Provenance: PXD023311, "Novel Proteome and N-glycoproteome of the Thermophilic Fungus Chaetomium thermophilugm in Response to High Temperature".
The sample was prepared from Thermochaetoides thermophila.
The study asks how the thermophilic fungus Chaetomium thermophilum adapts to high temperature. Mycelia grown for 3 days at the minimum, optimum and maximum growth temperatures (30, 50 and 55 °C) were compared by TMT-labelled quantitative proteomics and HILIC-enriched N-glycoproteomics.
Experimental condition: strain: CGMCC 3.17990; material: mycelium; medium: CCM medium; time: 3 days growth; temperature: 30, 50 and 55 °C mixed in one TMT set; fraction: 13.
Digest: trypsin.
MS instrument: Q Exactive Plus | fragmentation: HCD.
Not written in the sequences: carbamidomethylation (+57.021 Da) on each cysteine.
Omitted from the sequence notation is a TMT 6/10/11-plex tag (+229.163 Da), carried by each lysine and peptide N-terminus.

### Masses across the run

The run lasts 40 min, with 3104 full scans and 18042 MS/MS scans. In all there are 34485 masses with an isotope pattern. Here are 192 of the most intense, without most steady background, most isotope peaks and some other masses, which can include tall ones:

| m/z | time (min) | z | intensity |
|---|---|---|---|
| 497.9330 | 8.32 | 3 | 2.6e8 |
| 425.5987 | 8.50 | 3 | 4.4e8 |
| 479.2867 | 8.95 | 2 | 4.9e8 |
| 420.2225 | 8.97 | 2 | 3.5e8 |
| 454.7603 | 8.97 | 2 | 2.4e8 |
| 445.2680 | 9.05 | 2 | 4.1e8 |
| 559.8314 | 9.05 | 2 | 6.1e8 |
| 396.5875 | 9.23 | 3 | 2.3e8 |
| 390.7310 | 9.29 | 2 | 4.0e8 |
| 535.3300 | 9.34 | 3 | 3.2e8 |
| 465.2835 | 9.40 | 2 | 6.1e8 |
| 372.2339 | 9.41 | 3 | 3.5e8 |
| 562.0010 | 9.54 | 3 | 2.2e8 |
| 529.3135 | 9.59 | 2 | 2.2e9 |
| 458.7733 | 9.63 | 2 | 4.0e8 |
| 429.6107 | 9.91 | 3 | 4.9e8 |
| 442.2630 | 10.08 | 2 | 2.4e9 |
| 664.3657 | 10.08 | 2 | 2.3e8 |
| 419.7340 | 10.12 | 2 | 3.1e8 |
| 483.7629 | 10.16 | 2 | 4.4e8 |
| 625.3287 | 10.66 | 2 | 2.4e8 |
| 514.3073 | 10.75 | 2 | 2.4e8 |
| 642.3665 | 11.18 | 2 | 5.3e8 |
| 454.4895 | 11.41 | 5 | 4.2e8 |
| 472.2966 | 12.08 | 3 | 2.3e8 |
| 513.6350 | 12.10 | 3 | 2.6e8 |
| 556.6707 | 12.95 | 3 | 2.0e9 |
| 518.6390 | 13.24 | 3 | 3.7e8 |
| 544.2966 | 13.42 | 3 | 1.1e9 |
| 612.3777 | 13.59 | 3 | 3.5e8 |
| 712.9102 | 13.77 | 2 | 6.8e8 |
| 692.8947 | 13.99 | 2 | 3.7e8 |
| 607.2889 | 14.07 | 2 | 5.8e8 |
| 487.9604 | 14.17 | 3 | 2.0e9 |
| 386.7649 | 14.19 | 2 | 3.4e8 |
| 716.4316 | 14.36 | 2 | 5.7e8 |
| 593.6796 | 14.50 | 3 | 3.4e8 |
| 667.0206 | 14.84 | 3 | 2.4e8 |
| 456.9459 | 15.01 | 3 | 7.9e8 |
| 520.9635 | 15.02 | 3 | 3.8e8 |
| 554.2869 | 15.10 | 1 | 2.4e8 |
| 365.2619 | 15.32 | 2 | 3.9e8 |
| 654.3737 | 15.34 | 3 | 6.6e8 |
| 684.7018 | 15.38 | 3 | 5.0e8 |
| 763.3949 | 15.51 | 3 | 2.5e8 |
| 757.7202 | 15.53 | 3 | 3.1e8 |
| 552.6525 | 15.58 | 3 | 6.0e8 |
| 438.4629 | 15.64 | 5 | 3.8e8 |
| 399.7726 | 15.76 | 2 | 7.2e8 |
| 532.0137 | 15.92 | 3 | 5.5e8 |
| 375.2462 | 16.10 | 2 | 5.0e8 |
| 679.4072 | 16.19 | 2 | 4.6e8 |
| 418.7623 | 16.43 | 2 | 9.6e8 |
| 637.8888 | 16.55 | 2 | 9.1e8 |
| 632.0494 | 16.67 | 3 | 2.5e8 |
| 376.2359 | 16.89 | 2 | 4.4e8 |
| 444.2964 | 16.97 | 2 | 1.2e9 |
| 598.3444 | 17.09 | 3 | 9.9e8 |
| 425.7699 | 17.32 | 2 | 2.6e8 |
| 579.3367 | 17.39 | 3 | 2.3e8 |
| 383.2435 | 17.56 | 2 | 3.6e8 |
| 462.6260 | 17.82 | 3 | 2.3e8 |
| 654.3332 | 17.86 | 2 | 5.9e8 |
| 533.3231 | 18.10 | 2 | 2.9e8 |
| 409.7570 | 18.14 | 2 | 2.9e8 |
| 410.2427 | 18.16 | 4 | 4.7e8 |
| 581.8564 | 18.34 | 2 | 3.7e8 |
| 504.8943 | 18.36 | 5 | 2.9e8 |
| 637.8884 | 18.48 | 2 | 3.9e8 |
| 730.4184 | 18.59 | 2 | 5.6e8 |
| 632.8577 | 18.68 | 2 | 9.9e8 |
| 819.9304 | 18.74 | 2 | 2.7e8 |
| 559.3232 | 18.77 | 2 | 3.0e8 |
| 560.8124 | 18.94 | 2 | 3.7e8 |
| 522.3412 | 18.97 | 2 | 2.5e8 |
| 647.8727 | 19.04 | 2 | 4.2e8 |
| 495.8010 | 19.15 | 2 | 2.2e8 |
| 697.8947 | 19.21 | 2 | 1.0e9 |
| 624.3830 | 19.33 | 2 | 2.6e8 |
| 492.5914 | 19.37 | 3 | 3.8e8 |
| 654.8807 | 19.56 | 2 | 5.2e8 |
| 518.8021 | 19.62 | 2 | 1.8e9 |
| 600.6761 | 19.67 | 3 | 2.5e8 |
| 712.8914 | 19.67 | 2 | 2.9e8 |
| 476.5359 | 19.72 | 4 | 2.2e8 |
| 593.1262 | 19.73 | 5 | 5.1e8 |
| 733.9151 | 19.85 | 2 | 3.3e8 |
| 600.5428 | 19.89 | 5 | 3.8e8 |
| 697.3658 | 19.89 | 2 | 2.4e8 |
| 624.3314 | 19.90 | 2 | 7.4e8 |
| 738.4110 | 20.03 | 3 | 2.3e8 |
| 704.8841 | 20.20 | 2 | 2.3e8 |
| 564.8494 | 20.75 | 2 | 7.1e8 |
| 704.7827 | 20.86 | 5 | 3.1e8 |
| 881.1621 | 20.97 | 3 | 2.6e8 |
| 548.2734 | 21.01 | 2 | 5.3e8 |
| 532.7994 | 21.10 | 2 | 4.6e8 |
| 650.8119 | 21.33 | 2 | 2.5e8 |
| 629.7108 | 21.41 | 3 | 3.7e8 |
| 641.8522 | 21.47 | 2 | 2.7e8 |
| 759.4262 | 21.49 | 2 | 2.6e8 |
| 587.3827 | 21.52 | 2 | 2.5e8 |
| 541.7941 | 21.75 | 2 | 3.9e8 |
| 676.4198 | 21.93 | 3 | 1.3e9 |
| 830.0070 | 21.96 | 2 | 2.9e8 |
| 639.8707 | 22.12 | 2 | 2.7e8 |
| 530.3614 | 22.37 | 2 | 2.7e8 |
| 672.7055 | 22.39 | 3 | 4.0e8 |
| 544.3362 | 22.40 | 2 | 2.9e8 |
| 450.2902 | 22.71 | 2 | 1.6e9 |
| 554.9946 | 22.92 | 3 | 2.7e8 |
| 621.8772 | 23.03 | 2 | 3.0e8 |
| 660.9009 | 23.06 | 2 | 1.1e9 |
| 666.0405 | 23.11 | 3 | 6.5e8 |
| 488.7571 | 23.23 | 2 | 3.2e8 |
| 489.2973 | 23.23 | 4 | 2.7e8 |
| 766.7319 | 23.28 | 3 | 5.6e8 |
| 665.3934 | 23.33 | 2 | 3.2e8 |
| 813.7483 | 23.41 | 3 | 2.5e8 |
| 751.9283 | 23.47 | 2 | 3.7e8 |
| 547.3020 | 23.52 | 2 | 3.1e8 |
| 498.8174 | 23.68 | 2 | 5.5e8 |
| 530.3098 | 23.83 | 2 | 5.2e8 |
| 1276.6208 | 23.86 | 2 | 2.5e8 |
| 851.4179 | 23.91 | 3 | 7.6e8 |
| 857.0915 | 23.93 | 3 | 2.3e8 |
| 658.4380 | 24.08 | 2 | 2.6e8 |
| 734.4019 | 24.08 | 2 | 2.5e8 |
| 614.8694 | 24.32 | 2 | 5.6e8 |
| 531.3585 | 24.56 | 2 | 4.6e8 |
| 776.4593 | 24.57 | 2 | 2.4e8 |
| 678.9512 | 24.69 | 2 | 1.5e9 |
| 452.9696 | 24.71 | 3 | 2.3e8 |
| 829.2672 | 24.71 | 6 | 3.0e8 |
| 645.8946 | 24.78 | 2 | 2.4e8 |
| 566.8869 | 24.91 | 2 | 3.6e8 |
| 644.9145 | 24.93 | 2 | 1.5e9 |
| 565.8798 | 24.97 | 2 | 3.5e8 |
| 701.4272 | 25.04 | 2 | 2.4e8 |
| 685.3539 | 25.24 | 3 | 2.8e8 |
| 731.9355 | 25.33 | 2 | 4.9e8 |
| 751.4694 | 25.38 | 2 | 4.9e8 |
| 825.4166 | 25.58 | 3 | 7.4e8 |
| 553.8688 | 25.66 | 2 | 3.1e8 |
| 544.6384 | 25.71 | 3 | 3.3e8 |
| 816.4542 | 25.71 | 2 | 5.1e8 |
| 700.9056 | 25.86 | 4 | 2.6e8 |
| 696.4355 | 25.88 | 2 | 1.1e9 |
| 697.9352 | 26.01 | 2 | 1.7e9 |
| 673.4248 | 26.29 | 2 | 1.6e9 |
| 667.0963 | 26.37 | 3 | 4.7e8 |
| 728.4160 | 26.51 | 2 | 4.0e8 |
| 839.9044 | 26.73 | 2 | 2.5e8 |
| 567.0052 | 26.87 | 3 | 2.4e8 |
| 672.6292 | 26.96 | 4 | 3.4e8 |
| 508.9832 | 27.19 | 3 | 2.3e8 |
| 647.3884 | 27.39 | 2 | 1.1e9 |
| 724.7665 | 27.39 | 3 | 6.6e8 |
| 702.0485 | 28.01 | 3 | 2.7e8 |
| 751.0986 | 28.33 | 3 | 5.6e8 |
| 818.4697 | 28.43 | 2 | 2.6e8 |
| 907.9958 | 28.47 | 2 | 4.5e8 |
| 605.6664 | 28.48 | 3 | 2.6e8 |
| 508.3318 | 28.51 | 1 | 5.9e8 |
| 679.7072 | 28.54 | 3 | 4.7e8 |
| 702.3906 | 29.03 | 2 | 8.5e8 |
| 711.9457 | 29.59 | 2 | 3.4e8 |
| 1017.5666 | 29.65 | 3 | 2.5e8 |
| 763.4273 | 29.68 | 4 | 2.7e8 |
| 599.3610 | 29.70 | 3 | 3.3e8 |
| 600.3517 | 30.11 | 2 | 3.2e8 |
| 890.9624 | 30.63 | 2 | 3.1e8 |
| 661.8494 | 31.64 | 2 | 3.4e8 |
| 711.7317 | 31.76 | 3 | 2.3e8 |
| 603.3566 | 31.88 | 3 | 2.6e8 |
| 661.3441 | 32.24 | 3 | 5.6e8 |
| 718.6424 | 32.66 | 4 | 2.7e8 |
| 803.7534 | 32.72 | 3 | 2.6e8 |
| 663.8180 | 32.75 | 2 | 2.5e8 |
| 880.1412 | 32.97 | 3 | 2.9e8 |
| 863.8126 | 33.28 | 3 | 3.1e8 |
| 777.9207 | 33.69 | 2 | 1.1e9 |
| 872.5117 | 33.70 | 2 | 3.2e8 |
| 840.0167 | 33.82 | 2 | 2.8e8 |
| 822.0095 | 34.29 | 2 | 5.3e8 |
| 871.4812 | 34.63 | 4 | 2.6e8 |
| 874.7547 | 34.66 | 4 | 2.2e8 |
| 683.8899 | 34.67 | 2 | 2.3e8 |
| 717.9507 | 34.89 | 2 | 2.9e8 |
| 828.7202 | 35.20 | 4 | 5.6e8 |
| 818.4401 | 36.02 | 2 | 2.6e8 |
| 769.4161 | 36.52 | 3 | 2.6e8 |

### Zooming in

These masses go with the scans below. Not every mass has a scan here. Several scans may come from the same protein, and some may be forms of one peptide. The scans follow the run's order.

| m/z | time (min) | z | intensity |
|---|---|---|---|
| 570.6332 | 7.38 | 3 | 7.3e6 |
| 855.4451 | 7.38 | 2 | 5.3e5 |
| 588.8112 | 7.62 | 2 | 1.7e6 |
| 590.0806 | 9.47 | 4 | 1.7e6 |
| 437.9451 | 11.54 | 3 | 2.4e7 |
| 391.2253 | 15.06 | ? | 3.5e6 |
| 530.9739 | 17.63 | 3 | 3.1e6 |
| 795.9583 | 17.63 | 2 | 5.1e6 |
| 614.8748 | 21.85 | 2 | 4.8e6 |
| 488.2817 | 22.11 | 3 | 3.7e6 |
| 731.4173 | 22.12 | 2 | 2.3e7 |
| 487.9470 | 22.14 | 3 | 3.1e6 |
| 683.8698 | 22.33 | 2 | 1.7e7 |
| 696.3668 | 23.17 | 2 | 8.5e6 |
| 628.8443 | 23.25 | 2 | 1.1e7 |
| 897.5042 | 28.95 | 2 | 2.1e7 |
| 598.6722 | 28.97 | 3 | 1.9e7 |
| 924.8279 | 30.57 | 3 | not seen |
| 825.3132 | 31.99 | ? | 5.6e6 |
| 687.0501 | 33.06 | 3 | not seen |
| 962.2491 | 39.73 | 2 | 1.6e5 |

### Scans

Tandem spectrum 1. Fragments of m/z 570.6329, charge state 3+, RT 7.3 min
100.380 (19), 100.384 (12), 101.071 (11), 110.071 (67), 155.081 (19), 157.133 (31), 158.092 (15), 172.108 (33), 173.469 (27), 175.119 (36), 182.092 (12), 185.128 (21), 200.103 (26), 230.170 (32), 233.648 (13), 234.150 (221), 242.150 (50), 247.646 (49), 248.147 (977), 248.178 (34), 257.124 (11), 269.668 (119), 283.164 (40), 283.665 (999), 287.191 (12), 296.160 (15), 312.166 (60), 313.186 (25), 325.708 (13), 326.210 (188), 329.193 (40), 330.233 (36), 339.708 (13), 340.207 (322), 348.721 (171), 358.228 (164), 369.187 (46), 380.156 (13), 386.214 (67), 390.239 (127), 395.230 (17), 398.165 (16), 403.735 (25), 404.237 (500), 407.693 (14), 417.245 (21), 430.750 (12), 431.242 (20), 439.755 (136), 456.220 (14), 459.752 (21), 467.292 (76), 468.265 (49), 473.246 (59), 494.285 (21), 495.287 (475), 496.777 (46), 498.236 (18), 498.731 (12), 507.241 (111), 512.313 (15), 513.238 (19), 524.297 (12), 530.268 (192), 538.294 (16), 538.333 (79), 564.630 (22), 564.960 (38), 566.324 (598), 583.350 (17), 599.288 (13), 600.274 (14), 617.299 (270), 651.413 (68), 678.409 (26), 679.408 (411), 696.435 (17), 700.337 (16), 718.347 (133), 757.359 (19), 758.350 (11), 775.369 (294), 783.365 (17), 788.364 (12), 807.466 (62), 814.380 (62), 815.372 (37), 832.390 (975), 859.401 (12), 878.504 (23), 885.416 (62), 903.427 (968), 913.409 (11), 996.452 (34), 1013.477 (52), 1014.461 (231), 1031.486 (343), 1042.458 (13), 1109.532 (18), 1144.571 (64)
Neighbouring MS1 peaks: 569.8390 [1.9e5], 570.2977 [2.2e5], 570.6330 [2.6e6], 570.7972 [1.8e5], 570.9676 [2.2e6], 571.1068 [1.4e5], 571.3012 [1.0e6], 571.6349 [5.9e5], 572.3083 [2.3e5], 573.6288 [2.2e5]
Peak annotations: y1 175.119; y3 329.193; y4 386.214; y5 473.246; y6 530.268; y7 617.299; y8 718.347; y9 775.369; y10 832.390; y11 903.427; y12 1031.486; y13 1144.571; b1 287.191; b2 358.228; b3 495.287; b3²⁺ 248.147; b4 566.324; b4²⁺ 283.665; b5 679.408; b5²⁺ 340.207; b6 807.466; b6²⁺ 404.237; b7 878.504; b7²⁺ 439.755; b8²⁺ 468.265; b9²⁺ 496.777; y1-NH3 158.092; y3-NH3 312.166; y4-NH3 369.187; y5-NH3 456.220; y6-NH3 513.238; y6-NH3²⁺ 257.124; y7-H2O 599.288; y7-NH3 600.274; y8-H2O 700.337; y9-H2O 757.359; y10-H2O 814.380; y10-H2O²⁺ 407.693; y11-H2O 885.416; y12-H2O 1013.477; y12-NH3 1014.461; y12-H2O²⁺ 507.241; b6-H2O²⁺ 395.230; b7-H2O²⁺ 430.750; b7-NH3²⁺ 431.242; b8-NH3²⁺ 459.752; b10-H2O²⁺ 538.294; a2 330.233; a3 467.292; a4 538.333; a5 651.413; precursor-H2O³⁺ 564.630; precursor-NH3³⁺ 564.960; internal GP 155.081; internal AL-CO 157.133; internal QA-CO 172.108; internal AL 185.128; internal QA 200.103; internal LQ 242.150; internal ALQ 313.186; Imm-Q 101.071; Imm-H 110.071; whole tag 230.170
Assignment: GAHALQAGGTSGSGPGR - 99%

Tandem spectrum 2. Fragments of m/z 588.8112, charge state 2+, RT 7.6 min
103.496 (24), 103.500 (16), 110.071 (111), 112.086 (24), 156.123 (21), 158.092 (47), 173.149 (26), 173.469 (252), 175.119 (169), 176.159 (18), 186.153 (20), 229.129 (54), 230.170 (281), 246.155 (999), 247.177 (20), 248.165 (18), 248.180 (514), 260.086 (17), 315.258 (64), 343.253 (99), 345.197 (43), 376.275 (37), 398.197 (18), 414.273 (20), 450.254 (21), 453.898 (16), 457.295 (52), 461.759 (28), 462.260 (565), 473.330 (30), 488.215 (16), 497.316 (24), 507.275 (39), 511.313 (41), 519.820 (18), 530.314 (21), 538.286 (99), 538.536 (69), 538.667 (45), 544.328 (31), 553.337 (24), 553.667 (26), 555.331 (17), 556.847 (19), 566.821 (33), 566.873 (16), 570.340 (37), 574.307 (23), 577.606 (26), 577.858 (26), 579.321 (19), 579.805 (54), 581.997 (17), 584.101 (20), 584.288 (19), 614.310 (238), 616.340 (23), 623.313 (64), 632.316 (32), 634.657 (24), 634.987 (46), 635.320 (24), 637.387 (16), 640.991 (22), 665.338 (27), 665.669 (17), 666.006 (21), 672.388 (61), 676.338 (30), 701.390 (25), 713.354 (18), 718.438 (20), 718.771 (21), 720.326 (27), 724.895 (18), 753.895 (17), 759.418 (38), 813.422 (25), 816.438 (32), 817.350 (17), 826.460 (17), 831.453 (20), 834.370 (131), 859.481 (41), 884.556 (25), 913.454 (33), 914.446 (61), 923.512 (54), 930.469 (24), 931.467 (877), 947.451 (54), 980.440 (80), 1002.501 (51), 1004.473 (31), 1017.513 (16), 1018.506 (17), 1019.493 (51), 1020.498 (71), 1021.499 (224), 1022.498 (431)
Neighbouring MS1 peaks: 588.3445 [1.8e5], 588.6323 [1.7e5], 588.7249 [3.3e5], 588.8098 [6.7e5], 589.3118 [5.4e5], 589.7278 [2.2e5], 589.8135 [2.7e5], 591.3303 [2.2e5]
Peak annotations: y1 175.119; y2 246.155; y7 720.326; y8 834.370; b1 343.253; b2 457.295; b3 544.328; b4 672.388; b5 759.418; b6 816.438; b7 931.467; b8 1002.501; y1-NH3 158.092; y2-NH3 229.129; b7-H2O 913.454; b7-NH3 914.446; a1 315.258; precursor-H2O²⁺ 579.805; internal SGD 260.086; Imm-R-NH3 112.086; whole tag 230.170
Assignment: INSQSGDAR - 99%

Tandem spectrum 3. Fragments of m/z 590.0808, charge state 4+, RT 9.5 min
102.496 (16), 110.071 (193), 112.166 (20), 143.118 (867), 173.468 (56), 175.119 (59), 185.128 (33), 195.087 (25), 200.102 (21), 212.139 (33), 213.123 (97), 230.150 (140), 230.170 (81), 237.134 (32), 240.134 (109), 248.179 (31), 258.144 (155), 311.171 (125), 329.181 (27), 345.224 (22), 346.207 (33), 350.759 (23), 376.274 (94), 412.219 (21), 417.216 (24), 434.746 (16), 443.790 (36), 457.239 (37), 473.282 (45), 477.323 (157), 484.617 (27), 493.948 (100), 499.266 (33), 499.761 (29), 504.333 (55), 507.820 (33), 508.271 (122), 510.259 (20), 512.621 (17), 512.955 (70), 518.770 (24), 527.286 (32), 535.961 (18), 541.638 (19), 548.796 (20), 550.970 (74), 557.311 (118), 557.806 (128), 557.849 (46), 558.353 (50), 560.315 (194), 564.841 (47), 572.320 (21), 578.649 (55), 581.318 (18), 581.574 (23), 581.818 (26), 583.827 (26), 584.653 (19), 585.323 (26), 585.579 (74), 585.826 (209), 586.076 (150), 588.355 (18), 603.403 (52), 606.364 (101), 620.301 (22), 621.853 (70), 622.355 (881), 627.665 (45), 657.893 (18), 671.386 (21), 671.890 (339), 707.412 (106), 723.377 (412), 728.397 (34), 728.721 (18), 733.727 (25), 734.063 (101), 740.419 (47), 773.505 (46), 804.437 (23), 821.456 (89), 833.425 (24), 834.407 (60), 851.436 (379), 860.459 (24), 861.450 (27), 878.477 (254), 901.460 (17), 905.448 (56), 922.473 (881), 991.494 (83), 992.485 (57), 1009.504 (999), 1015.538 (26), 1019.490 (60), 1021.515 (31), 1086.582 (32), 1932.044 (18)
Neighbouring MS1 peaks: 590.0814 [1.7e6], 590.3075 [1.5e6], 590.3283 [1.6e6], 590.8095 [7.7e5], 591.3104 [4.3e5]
Peak annotations: y1 376.274; y2 477.323; y3 606.364; y4 707.412; y5 821.456; y6 878.477; y7 1015.538; y7²⁺ 508.271; y8²⁺ 557.806; b2²⁺ 350.759; b4²⁺ 443.790; b5²⁺ 507.820; b6²⁺ 564.841; b7²⁺ 622.355; b8²⁺ 671.890; b9²⁺ 740.419; b9³⁺ 493.948; b10³⁺ 512.955; b11³⁺ 550.970; b12³⁺ 584.653; b13³⁺ 627.665; y3-H2O 588.355; y5-NH3 804.437; y6-H2O 860.459; y6-NH3 861.450; y7-H2O²⁺ 499.266; y7-NH3²⁺ 499.761; y8-H2O²⁺ 548.796; precursor-H2O⁴⁺ 585.579; precursor-NH3⁴⁺ 585.826; Imm-H 110.071; whole tag 230.170; precursor-NH3⁴⁺+i 586.076
Assignment: IKGEQNDVHGNTETK - 99%

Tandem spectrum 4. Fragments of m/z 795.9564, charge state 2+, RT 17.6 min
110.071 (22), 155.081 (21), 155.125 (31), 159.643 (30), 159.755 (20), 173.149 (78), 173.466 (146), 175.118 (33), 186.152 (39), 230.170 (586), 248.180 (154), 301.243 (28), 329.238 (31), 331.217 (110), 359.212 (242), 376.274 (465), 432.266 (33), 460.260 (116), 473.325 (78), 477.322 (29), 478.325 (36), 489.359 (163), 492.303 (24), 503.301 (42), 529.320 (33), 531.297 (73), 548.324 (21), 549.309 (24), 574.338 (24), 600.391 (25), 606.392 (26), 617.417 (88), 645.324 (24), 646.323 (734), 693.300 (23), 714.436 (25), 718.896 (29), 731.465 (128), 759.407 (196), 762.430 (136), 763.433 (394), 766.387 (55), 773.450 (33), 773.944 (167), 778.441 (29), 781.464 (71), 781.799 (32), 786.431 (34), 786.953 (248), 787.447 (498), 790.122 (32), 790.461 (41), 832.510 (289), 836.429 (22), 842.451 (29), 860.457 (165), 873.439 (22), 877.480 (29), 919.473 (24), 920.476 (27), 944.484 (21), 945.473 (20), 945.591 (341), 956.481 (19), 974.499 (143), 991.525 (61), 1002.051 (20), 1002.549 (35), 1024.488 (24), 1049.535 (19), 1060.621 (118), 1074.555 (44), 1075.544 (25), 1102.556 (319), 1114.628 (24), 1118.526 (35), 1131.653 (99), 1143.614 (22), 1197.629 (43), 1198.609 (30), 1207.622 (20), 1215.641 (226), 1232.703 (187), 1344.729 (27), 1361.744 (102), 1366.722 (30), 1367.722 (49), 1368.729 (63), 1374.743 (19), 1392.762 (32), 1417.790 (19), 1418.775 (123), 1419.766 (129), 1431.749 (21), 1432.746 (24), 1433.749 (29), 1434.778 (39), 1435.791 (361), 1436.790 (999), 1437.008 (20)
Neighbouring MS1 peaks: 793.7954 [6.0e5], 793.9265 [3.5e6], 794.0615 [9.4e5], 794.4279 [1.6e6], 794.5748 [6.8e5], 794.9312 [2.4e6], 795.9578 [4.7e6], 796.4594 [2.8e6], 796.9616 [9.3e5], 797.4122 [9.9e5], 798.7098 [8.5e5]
Peak annotations: y1 376.274; y2 489.359; y3 617.417; y4 731.465; y5 832.510; y6 945.591; y7 1060.621; y8 1131.653; y9 1232.703; b1 359.212; b2 460.260; b3 531.297; b4 646.323; b5 759.407; b6 860.457; b7 974.499; b8 1102.556; b9 1215.641; y3-NH3 600.391; y4-NH3 714.436; y8-NH3 1114.628; b6-H2O 842.451; b7-H2O 956.481; b9-H2O 1197.629; b9-NH3 1198.609; a1 331.217; a2 432.266; a3 503.301; a8 1074.555; precursor-H2O²⁺ 786.953; precursor-NH3²⁺ 787.447; whole tag 230.170
Assignment: ETADITNQIK - 99%

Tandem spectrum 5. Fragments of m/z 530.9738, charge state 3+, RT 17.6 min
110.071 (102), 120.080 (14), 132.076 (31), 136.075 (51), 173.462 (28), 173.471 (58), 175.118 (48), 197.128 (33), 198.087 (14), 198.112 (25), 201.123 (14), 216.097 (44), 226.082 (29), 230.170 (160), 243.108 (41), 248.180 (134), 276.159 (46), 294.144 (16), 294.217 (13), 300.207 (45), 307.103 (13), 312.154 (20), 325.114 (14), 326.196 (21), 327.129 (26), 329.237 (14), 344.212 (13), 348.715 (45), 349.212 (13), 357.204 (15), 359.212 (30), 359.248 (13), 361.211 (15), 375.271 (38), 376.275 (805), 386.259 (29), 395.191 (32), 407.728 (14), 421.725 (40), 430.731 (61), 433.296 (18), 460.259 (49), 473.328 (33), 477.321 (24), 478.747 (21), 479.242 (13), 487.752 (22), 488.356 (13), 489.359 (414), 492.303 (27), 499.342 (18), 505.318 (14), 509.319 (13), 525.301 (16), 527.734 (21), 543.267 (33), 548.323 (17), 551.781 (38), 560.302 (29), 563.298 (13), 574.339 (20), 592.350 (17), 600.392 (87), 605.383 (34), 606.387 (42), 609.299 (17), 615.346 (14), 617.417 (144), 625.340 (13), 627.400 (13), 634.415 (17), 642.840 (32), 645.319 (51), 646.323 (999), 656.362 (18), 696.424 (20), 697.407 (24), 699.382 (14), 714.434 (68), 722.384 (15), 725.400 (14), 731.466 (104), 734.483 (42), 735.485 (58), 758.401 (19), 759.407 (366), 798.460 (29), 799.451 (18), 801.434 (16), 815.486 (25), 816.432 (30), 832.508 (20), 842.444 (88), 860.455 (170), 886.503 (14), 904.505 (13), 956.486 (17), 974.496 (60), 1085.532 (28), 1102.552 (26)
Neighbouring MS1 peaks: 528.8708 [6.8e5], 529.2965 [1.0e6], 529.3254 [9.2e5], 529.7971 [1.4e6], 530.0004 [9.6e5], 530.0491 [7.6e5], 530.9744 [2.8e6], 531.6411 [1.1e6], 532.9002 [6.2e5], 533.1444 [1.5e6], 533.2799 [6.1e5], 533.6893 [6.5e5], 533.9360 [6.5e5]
Same neutral mass as scan 4, at another charge and at about the same time. Shared peaks include that scan's b6, b7, b8, y1, y2, y3, y4 and y5.
Peak annotations: y1 376.275; y2 489.359; y3 617.417; y4 731.466; y5 832.508; b1 359.212; b2 460.259; b4 646.323; b5 759.407; b6 860.455; b7 974.496; b8 1102.552; y1-NH3 359.248; y3-NH3 600.392; y4-NH3 714.434; y5-NH3 815.486; b6-H2O 842.444; b7-H2O 956.486; b8-NH3 1085.532; precursor-NH3³⁺ 525.301; internal TN-H2O 198.087; internal TN 216.097; internal NQ 243.108; whole tag 230.170
Assignment: ETADITNQIK - 99%

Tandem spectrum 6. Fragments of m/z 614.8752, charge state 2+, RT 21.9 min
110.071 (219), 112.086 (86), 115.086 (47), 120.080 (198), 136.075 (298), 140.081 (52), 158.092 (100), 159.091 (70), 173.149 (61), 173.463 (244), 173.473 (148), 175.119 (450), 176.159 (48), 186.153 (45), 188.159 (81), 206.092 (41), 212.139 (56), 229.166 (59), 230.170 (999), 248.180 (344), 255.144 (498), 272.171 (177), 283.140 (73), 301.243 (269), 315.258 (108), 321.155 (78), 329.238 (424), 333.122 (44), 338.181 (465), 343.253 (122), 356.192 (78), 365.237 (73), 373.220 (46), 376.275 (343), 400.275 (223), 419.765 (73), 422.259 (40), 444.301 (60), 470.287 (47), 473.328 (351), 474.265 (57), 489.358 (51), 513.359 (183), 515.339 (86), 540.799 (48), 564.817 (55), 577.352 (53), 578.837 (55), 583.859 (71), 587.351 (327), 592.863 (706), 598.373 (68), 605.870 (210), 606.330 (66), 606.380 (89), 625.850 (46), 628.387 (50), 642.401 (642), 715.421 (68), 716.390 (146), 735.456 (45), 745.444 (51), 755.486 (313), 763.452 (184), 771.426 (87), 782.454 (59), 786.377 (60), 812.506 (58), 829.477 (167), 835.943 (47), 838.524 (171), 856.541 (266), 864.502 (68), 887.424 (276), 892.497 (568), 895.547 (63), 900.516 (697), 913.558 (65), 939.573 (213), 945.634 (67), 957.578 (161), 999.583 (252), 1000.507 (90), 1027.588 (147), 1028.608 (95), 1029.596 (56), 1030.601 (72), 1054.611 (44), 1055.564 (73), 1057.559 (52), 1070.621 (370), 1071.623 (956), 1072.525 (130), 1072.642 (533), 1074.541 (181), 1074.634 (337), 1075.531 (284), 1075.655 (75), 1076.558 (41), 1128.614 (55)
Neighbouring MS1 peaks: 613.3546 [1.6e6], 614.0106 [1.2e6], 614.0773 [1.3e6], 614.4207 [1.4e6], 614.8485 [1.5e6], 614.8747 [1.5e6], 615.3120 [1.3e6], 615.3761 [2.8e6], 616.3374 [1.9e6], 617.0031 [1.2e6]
Peak annotations: y1 175.119; y2 272.171; y3 373.220; y4 474.265; y5 587.351; y6 716.390; y7 829.477; y8 900.516; b1 329.238; b2 400.275; b3 513.359; b4 642.401; b5 755.486; b6 856.541; b7 957.578; y1-NH3 158.092; y2-NH3 255.144; y3-NH3 356.192; b6-H2O 838.524; b7-H2O 939.573; a1 301.243; precursor-H2O²⁺ 605.870; Imm-R-NH3 112.086; whole tag 230.170
Assignment: VALELTTPR - 99%

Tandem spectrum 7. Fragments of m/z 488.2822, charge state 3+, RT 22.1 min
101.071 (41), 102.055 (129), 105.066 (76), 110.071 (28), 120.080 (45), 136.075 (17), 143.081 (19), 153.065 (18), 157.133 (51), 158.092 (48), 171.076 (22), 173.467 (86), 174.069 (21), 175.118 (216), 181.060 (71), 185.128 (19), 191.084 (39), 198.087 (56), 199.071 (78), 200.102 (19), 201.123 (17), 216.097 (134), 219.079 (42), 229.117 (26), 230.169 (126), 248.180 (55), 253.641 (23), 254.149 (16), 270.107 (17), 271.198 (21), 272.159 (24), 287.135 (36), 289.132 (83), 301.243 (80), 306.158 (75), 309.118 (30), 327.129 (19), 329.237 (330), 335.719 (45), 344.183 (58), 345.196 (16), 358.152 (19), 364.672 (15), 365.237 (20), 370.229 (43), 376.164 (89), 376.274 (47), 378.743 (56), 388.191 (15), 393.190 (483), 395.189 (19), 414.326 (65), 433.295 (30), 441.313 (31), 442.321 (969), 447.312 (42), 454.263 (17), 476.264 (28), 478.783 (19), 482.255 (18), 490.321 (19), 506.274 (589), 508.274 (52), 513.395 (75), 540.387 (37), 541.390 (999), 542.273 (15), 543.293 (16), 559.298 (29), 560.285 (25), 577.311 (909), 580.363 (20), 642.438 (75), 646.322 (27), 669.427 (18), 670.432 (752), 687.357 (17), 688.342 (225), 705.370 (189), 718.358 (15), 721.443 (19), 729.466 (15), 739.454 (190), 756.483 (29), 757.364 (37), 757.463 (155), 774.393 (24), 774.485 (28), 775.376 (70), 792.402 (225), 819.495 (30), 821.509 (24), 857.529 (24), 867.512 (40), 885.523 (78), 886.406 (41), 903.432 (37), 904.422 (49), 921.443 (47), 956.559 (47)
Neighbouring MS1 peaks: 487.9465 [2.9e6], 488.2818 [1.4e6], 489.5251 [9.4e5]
Peak annotations: y1 175.118; y2 306.158; y3 393.190; y4 506.274; y4²⁺ 253.641; y5 577.311; y6 705.370; y7 792.402; y8 921.443; b1 329.237; b2 442.321; b3 541.390; b4 670.432; b5 757.463; b6 885.523; b7 956.559; y1-NH3 158.092; y2-NH3 289.132; y3-NH3 376.164; y5-H2O 559.298; y5-NH3 560.285; y6-H2O 687.357; y6-NH3 688.342; y6-H2O²⁺ 344.183; y7-H2O 774.393; y7-NH3 775.376; y7-NH3²⁺ 388.191; y8-H2O 903.432; y8-NH3 904.422; b5-H2O 739.454; b6-H2O 867.512; a1 301.243; a2 414.326; a3 513.395; a4 642.438; a5 729.466; a6 857.529; internal AL-CO 157.133; internal AL 185.128; internal SM-CO 191.084; internal SQ-H2O 198.087; internal QA 200.102; internal LS 201.123; internal SQ 216.097; internal SM 219.079; internal VE 229.117; internal ALS-H2O 254.149; internal ALS 272.159; internal SQA 287.135; Imm-Q 101.071; Imm-E 102.055; whole tag 230.169
Assignment: VIVESQALSMR at M+1 - 99%

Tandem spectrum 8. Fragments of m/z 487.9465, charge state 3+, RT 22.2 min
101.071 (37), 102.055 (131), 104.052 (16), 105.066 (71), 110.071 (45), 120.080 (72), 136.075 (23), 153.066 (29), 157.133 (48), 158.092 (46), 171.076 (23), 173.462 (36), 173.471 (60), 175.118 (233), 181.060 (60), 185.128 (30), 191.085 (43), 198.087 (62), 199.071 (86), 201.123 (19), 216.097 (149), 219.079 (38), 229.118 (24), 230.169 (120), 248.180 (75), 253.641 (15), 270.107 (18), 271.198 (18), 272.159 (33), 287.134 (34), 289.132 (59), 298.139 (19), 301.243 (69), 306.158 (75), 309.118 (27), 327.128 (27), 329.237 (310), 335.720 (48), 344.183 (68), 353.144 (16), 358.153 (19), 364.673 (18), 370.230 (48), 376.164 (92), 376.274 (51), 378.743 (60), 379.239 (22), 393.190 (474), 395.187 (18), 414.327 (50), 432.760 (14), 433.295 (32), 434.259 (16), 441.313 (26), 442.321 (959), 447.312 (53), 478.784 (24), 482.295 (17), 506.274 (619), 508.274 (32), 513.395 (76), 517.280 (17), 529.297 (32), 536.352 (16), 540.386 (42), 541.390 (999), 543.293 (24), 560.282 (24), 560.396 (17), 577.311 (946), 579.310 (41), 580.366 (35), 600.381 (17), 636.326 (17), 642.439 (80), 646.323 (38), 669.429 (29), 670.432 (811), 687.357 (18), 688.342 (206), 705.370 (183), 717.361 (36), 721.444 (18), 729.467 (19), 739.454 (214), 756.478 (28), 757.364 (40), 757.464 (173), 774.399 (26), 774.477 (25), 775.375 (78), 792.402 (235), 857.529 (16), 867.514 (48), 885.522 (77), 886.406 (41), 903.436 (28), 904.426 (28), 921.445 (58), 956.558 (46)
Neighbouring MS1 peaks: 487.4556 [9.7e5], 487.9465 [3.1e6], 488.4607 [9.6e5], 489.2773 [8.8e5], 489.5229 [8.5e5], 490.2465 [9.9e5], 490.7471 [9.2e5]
Peak annotations: y1 175.118; y2 306.158; y3 393.190; y4 506.274; y4²⁺ 253.641; y5 577.311; y6 705.370; y7 792.402; y8 921.445; b1 329.237; b2 442.321; b3 541.390; b4 670.432; b5 757.464; b6 885.522; b7 956.558; y1-NH3 158.092; y2-NH3 289.132; y3-NH3 376.164; y5-NH3 560.282; y6-H2O 687.357; y6-NH3 688.342; y6-H2O²⁺ 344.183; y7-NH3 775.375; y8-H2O 903.436; b5-H2O 739.454; b6-H2O 867.514; a1 301.243; a2 414.327; a3 513.395; a4 642.439; a5 729.467; a6 857.529; internal AL-CO 157.133; internal AL 185.128; internal SM-CO 191.085; internal SQ-H2O 198.087; internal LS 201.123; internal SQ 216.097; internal SM 219.079; internal VE 229.118; internal ALS 272.159; internal SQA 287.134; Imm-Q 101.071; Imm-E 102.055; Imm-M 104.052; whole tag 230.169
Assignment: VIVESQALSMR - 99%

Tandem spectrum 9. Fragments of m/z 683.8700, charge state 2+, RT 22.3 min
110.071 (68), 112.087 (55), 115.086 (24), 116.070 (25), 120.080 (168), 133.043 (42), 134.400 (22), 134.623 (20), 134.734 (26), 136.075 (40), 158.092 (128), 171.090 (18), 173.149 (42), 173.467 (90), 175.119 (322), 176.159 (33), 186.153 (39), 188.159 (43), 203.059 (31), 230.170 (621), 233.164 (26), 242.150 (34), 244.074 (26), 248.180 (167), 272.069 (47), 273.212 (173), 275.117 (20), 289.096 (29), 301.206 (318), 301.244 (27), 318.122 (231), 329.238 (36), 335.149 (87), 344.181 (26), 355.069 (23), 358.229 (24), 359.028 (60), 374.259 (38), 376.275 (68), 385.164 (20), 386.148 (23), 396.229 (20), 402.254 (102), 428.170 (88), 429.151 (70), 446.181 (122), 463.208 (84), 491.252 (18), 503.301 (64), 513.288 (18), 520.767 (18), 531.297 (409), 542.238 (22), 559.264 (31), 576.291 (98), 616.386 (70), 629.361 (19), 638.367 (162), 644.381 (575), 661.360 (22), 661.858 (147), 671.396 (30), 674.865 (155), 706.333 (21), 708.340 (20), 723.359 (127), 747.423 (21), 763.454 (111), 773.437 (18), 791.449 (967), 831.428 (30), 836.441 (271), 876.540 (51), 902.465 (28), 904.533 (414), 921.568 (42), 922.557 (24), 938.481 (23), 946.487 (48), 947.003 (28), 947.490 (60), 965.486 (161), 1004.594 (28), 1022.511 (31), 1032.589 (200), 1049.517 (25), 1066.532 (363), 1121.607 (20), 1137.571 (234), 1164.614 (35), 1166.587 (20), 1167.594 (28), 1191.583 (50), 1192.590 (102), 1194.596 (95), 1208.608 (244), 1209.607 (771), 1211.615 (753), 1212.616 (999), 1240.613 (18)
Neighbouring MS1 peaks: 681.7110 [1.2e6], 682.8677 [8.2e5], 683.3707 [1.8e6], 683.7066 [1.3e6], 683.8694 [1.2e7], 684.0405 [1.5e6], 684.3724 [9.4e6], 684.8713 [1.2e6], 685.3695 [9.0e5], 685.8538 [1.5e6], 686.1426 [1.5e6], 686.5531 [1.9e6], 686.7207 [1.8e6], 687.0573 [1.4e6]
Peak annotations: y1 175.119; y2 335.149; y3 463.208; y4 576.291; y5 723.359; y6 836.441; y7 965.486; y8 1066.532; b1 301.206; b2 402.254; b3 531.297; b4 644.381; b5 791.449; b6 904.533; b7 1032.589; y1-NH3 158.092; y2-NH3 318.122; y3-NH3 446.181; y4-NH3 559.264; y5-NH3 706.333; b3-H2O 513.288; b5-H2O 773.437; a1 273.212; a2 374.259; a3 503.301; a4 616.386; a5 763.454; a6 876.540; a7 1004.594; precursor-H2O²⁺ 674.865; internal IQ 242.150; internal QC 289.096; internal TEL 344.181; internal TELF 491.252; Imm-R-NH3 112.087; Imm-F 120.080; Imm-C(cam) 133.043; whole tag 230.170
Assignment: ATELFIQCR - 99%

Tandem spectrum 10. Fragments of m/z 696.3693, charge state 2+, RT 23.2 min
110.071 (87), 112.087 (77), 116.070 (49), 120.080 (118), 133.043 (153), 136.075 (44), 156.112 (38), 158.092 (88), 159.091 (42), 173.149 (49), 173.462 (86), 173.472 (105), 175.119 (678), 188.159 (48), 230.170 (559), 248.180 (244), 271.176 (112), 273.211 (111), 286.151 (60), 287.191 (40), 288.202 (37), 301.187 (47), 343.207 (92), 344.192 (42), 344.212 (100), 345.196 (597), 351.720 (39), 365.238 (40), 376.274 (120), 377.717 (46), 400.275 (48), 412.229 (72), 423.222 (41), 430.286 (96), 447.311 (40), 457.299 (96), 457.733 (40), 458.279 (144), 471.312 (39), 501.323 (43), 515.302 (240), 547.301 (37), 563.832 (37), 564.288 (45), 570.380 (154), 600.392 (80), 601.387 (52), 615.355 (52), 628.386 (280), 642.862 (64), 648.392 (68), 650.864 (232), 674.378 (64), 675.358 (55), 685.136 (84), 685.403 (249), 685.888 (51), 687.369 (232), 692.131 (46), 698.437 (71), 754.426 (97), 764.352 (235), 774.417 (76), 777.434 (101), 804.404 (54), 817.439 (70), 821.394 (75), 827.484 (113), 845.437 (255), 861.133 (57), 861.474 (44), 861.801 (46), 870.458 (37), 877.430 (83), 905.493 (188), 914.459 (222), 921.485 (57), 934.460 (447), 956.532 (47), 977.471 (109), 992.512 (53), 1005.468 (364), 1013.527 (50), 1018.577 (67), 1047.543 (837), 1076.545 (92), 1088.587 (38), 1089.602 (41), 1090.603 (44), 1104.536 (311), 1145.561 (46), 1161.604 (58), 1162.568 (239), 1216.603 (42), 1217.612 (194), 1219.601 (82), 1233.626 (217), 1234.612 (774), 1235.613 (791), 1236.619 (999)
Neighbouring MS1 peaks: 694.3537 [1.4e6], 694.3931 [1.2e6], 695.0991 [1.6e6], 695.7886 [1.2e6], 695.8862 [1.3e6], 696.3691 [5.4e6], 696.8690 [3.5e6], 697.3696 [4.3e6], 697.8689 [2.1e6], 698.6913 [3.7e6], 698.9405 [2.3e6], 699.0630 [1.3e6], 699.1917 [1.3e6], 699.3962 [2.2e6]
Peak annotations: y1 175.119; y2 288.202; y4 547.301; y6 764.352; y7 877.430; y8 934.460; y9 1047.543; b1 345.196; b2 458.279; b3 515.302; b4 628.386; b5 685.403; b6 845.437; b7 1005.468; b8 1104.536; b9 1217.612; y1-NH3 158.092; y2-NH3 271.176; a2 430.286; a4 600.392; a6 817.439; a7 977.471; a8 1076.545; precursor-H2O²⁺ 687.369; Imm-R-NH3 112.087; Imm-C(cam) 133.043; whole tag 230.170
Assignment: DLGLGCCVLR - 99%
Likely co-fragmented peptide: GLTFEQIAQR (2+, m/z 696.39): b2 400.275; b3 501.323; y5 615.355; b4 648.392; b5 777.434; b6 905.493; y8 992.512; b7 1018.577

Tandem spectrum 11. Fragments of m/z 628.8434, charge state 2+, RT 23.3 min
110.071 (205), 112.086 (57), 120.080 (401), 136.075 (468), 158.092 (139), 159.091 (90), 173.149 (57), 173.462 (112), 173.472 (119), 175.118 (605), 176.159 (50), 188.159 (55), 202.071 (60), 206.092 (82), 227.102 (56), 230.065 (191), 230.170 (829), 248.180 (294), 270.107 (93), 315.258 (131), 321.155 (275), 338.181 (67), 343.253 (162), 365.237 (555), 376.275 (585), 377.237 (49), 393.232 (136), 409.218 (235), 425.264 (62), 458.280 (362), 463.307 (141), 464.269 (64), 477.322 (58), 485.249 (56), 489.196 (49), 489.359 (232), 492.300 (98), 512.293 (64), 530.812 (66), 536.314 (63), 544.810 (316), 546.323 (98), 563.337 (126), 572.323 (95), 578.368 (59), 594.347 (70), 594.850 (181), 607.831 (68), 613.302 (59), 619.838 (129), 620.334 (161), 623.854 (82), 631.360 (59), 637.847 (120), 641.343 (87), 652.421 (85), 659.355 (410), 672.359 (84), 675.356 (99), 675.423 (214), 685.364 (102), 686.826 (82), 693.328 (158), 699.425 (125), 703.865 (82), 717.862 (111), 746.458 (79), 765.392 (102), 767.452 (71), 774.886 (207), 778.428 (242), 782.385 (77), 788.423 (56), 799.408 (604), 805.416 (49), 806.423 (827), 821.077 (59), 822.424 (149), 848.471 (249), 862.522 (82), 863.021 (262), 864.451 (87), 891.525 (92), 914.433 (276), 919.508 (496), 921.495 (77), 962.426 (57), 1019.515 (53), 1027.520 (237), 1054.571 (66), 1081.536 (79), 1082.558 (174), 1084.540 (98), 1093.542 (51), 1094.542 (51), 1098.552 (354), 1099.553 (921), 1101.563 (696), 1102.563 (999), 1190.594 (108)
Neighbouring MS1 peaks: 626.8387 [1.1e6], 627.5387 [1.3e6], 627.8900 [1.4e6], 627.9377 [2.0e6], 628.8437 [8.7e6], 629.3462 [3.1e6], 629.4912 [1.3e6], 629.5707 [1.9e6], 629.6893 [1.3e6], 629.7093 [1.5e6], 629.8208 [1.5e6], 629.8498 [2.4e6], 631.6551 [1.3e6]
Peak annotations: y1 175.118; y2 338.181; y5 685.364; y6 799.408; y7 914.433; b1 343.253; b2 458.280; b3 572.323; b4 659.355; b5 806.423; b6 919.508; y1-NH3 158.092; y2-NH3 321.155; y6-NH3 782.385; b4-H2O 641.343; a1 315.258; a4 631.360; a5 778.428; precursor-H2O²⁺ 619.838; precursor-NH3²⁺ 620.334; Imm-R-NH3 112.086; Imm-F 120.080; Imm-Y 136.075; whole tag 230.170
Assignment: LDNSFIYR - 99%

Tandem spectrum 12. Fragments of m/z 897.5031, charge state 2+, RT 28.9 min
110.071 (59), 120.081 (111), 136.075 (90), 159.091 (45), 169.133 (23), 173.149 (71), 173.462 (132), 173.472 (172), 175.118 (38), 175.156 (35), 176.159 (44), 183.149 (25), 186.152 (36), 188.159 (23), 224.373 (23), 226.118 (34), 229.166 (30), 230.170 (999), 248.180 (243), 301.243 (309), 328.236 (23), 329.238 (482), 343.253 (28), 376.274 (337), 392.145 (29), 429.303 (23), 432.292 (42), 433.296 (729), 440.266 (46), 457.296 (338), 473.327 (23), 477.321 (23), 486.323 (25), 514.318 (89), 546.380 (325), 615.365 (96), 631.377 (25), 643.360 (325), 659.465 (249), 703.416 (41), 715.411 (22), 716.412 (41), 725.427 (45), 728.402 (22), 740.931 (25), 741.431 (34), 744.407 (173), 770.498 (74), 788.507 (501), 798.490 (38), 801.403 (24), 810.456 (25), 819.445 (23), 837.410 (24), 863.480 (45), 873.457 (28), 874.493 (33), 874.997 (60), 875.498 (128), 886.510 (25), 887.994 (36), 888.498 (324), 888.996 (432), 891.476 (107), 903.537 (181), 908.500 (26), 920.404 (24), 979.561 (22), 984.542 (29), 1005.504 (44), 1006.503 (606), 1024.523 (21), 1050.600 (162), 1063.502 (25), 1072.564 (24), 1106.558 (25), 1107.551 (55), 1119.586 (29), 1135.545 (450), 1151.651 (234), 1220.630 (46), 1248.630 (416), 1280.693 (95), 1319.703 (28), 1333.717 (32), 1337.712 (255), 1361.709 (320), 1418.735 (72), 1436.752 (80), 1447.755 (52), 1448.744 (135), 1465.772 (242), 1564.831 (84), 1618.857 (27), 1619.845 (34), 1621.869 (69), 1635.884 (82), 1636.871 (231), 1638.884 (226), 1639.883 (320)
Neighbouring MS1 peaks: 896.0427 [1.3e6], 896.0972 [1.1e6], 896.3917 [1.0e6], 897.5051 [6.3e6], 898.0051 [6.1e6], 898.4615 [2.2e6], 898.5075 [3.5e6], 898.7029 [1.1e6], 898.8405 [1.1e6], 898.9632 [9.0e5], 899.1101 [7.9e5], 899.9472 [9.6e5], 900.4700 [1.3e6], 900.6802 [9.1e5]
Peak annotations: y1 376.274; y2 433.296; y3 546.380; y4 659.465; y5 788.507; y6 903.537; y7 1050.600; y8 1151.651; y9 1280.693; y10 1337.712; y11 1465.772; b1 329.238; b2 457.296; b3 514.318; b4 643.360; b5 744.407; b6 891.476; b7 1006.503; b8 1135.545; b9 1248.630; b10 1361.709; b11 1418.735; y5-H2O 770.498; y6-NH3 886.510; y10-H2O 1319.703; y11-H2O 1447.755; y11-NH3 1448.744; b2-NH3 440.266; b6-H2O 873.457; a1 301.243; a2 429.303; a3 486.323; a4 615.365; a5 716.412; a6 863.480; a8 1107.551; a9 1220.630; a10 1333.717; precursor-H2O²⁺ 888.498; precursor-NH3²⁺ 888.996; internal FDE 392.145; Imm-F 120.081; whole tag 230.170
Assignment: VQGETFDELIGK - 99%

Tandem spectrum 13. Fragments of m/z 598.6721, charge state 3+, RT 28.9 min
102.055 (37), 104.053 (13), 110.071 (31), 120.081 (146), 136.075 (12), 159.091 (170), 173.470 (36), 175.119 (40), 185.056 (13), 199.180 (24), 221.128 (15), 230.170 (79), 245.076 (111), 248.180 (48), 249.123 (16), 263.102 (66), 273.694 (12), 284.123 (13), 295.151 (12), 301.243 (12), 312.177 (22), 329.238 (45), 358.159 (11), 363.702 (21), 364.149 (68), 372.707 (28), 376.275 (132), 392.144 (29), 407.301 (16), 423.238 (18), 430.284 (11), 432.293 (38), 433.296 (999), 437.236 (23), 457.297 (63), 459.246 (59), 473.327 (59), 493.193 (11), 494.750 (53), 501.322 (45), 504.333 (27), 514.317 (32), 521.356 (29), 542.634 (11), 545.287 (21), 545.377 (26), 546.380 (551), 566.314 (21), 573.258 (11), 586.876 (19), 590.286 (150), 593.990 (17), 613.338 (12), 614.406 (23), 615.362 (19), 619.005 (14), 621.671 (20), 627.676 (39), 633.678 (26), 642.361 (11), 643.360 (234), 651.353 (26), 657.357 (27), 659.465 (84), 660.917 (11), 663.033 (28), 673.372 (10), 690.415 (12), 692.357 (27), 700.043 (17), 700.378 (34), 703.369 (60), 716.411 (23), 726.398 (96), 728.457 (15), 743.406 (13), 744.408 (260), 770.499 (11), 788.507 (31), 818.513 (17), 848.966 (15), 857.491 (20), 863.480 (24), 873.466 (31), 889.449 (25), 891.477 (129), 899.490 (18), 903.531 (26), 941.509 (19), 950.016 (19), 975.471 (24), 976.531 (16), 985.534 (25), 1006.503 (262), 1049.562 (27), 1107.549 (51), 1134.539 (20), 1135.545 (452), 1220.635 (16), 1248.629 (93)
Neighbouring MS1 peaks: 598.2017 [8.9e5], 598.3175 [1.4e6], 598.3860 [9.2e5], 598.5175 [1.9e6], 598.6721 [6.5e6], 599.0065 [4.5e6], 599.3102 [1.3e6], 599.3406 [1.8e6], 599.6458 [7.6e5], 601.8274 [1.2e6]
Same neutral mass as scan 12, in a different charge state and at about the same time. Recurring here: that scan's b8, b9, y1, y2, y3, y4, y5 and y6.
Peak annotations: y1 376.275; y2 433.296; y3 546.380; y3²⁺ 273.694; y4 659.465; y5 788.507; y6 903.531; b1 329.238; b2 457.297; b3 514.317; b4 643.360; b5 744.408; b6 891.477; b7 1006.503; b8 1135.545; b9 1248.629; y5-H2O 770.499; b5-H2O 726.398; b6-H2O 873.466; a1 301.243; a4 615.362; a5 716.411; a6 863.480; a8 1107.549; a9 1220.635; internal TF-CO 221.128; internal DE 245.076; internal TF 249.123; internal FD 263.102; internal DEL 358.159; internal TFD 364.149; internal FDE 392.144; internal ETFD 493.193; Imm-E 102.055; Imm-F 120.081; whole tag 230.170
Assignment: VQGETFDELIGK - 99%
Likely co-fragmented peptide: SNNFPADMWQK (3+, m/z 599.31): y2 504.333; b3 545.287; y3 690.415; b4 692.357; b7 975.471

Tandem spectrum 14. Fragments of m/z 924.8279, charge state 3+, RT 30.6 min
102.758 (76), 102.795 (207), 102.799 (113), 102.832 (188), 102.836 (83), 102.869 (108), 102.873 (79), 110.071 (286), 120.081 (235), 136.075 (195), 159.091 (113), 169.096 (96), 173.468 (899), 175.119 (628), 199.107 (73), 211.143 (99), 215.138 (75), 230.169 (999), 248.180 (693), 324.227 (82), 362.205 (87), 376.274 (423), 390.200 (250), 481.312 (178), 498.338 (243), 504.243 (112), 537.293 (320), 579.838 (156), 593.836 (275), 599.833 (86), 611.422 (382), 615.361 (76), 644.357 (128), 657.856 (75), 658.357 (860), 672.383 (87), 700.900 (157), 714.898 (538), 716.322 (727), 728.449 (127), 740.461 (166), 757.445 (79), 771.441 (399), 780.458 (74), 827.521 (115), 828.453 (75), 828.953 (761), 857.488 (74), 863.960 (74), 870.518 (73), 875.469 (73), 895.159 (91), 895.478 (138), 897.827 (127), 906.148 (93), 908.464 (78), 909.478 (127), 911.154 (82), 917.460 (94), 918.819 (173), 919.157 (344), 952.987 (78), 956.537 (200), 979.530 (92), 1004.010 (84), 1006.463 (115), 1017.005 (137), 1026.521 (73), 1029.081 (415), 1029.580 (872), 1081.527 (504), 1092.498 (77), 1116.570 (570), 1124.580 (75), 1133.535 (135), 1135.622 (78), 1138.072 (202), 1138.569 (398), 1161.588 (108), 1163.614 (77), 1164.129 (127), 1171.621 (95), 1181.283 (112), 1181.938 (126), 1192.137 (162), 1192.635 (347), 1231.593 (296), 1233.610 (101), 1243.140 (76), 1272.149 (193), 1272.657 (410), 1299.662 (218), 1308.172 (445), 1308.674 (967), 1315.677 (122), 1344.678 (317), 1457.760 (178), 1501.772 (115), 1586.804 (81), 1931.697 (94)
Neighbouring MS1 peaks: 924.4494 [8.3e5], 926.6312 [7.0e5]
Peak annotations: y1 175.119; y4 498.338; y5 611.422; y6 740.461; y8 956.537; y9 1116.570; y10 1231.593; y11 1344.678; y12 1457.760; y13 1586.804; y15²⁺ 1029.081; y19²⁺ 1192.137; b1 390.200; b3 504.243; b5 716.322; b6²⁺ 537.293; b7²⁺ 593.836; b8²⁺ 658.357; b9²⁺ 714.898; b10²⁺ 771.441; b11²⁺ 828.953; b14²⁺ 1017.005; b15²⁺ 1081.527; b16²⁺ 1138.072; b18²⁺ 1243.140; y4-NH3 481.312; a1 362.205; precursor-H2O³⁺ 918.819; precursor-NH3³⁺ 919.157; internal LP 211.143; internal LPL 324.227; whole tag 230.169; y15²⁺+i 1029.580; b16²⁺+i 1138.569; y19²⁺+i 1192.635
Assignment: CGGPDKIEIIDCSEELPLLR - 99%

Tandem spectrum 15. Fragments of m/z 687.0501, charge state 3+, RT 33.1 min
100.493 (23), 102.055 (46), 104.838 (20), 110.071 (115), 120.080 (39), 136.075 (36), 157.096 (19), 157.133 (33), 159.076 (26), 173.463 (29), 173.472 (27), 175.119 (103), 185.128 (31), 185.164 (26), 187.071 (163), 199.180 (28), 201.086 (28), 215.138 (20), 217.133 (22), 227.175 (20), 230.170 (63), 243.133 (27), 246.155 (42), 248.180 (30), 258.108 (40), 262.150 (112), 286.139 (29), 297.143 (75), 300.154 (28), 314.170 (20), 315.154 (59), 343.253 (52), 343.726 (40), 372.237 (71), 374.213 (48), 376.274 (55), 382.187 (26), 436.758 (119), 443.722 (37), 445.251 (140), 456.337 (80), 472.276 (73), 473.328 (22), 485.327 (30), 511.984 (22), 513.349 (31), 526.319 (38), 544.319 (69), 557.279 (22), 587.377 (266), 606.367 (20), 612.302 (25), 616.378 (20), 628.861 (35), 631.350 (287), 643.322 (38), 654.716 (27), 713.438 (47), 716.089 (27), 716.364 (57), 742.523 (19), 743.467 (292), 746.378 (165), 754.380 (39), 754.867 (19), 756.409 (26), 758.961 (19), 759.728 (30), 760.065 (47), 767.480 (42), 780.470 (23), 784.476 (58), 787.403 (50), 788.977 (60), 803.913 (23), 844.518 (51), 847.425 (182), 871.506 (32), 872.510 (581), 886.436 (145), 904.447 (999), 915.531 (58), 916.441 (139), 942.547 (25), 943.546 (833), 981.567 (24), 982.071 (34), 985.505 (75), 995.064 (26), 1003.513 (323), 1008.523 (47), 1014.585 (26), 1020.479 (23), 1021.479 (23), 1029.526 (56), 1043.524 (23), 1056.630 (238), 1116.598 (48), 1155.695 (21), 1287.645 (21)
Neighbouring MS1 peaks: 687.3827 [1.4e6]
Peak annotations: y1 175.119; y2 246.155; y3 374.213; y4 445.251; y5 544.319; y6 631.350; y7 746.378; y8 847.425; y9 904.447; y10 1003.513; y11 1116.598; b1 343.253; b2 456.337; b3 587.377; b5 743.467; b6 872.510; b7 943.546; b8 1056.630; b9 1155.695; y9-H2O 886.436; y9-H2O²⁺ 443.722; y10-H2O 985.505; a6 844.518; internal VG 157.096; internal AL-CO 157.133; internal GT 159.076; internal AL 185.128; internal GE 187.071; internal EA 201.086; internal GEA 258.108; internal VGE 286.139; internal EAL 314.170; Imm-E 102.055; whole tag 230.170
Assignment: ILMVGEALVGTDSVAQAR - 99%
Likely co-fragmented peptide: LAAIDAMVHPFFDELRDPNTKLPDSR (5+, m/z 686.17): y2 262.150; b3 485.327; b5 713.438; b6 784.476; b8 1014.585

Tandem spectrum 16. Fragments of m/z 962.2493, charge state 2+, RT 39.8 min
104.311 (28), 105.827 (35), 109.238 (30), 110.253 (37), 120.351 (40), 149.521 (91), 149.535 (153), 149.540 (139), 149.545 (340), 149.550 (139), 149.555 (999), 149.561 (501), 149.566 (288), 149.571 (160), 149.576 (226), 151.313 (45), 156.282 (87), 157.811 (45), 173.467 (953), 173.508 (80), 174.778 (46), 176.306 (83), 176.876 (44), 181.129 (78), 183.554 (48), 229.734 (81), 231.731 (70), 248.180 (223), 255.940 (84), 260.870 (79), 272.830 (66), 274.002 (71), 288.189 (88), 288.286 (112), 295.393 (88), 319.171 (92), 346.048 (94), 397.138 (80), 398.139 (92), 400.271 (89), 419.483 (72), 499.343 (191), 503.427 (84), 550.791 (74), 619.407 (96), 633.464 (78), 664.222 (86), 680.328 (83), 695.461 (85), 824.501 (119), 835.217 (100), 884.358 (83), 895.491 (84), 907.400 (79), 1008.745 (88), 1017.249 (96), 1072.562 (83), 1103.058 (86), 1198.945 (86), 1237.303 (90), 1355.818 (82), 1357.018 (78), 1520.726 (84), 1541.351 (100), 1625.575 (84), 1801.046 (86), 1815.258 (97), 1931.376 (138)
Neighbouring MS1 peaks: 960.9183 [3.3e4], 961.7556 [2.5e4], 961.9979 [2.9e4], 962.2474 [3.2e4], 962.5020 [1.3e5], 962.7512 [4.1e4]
Peak annotations: nothing assigned
Assignment: unassigned

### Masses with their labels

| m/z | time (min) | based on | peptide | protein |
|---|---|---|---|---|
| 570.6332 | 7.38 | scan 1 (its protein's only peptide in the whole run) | GAHALQAGGTSGSGPGR | GTP-binding protein (G0S038) (rests on one peptide) |
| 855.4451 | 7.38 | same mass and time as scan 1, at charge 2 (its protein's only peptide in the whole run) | GAHALQAGGTSGSGPGR | GTP-binding protein (G0S038) (rests on one peptide) |
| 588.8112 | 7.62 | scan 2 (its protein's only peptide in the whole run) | INSQSGDAR | Dioxygenase-like protein (G0S117) (rests on one peptide) |
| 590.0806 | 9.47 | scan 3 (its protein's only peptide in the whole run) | IKGEQNDVHGNTETK | N-acetyltransferase-like protein (G0SA40) (rests on one peptide) |
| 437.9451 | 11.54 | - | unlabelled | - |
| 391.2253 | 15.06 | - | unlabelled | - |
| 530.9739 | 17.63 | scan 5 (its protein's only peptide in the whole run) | ETADITNQIK | DUF7143 domain-containing protein (G0S373) (rests on one peptide) |
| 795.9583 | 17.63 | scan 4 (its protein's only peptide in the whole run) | ETADITNQIK | DUF7143 domain-containing protein (G0S373) (rests on one peptide) |
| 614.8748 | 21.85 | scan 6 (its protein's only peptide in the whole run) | VALELTTPR | Uncharacterized protein (G0SA25) (rests on one peptide) |
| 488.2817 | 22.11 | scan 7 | VIVESQALSMR at M+1 | Xylulose kinase (G0S4E8) |
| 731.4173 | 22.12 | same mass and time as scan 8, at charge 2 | VIVESQALSMR | Xylulose kinase (G0S4E8) |
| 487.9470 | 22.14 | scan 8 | VIVESQALSMR | Xylulose kinase (G0S4E8) |
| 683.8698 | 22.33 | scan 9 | ATELFIQCR | DNA replication licensing factor MCM5 (G0S7R5) |
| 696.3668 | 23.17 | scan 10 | DLGLGCCVLR | Mitochondrial GTPase 2-like protein (G0S8I8) |
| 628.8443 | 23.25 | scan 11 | LDNSFIYR | DNA replication licensing factor MCM5 (G0S7R5) |
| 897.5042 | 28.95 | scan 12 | VQGETFDELIGK | Xylulose kinase (G0S4E8) |
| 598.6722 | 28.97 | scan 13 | VQGETFDELIGK | Xylulose kinase (G0S4E8) |
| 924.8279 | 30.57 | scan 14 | CGGPDKIEIIDCSEELPLLR | Mitochondrial GTPase 2-like protein (G0S8I8) |
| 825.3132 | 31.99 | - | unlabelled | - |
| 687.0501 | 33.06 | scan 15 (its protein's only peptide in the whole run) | ILMVGEALVGTDSVAQAR | Serine/threonine-protein kinase MEC1 (G0S1R8) (rests on one peptide) |
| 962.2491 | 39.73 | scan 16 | unlabelled | - |

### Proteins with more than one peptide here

- Scans 7, 8, 12 and 13: 2 peptides of Xylulose kinase (CTHT_0022560, G0S4E8, Chaetomium thermophilum). These scans cover residues 434-444 and 518-529 of its 573 residues.
- Scans 9 and 11: 2 peptides of DNA replication licensing factor MCM5 (CTHT_0028550, G0S7R5, Chaetomium thermophilum). These scans cover residues 39-46 and 154-162 of its 702 residues.
- Scans 10 and 14: 2 peptides of Mitochondrial GTPase 2-like protein (CTHT_0030040, G0S8I8, Chaetomium thermophilum). These scans cover residues 927-946 and 1291-1300 of its 1423 residues.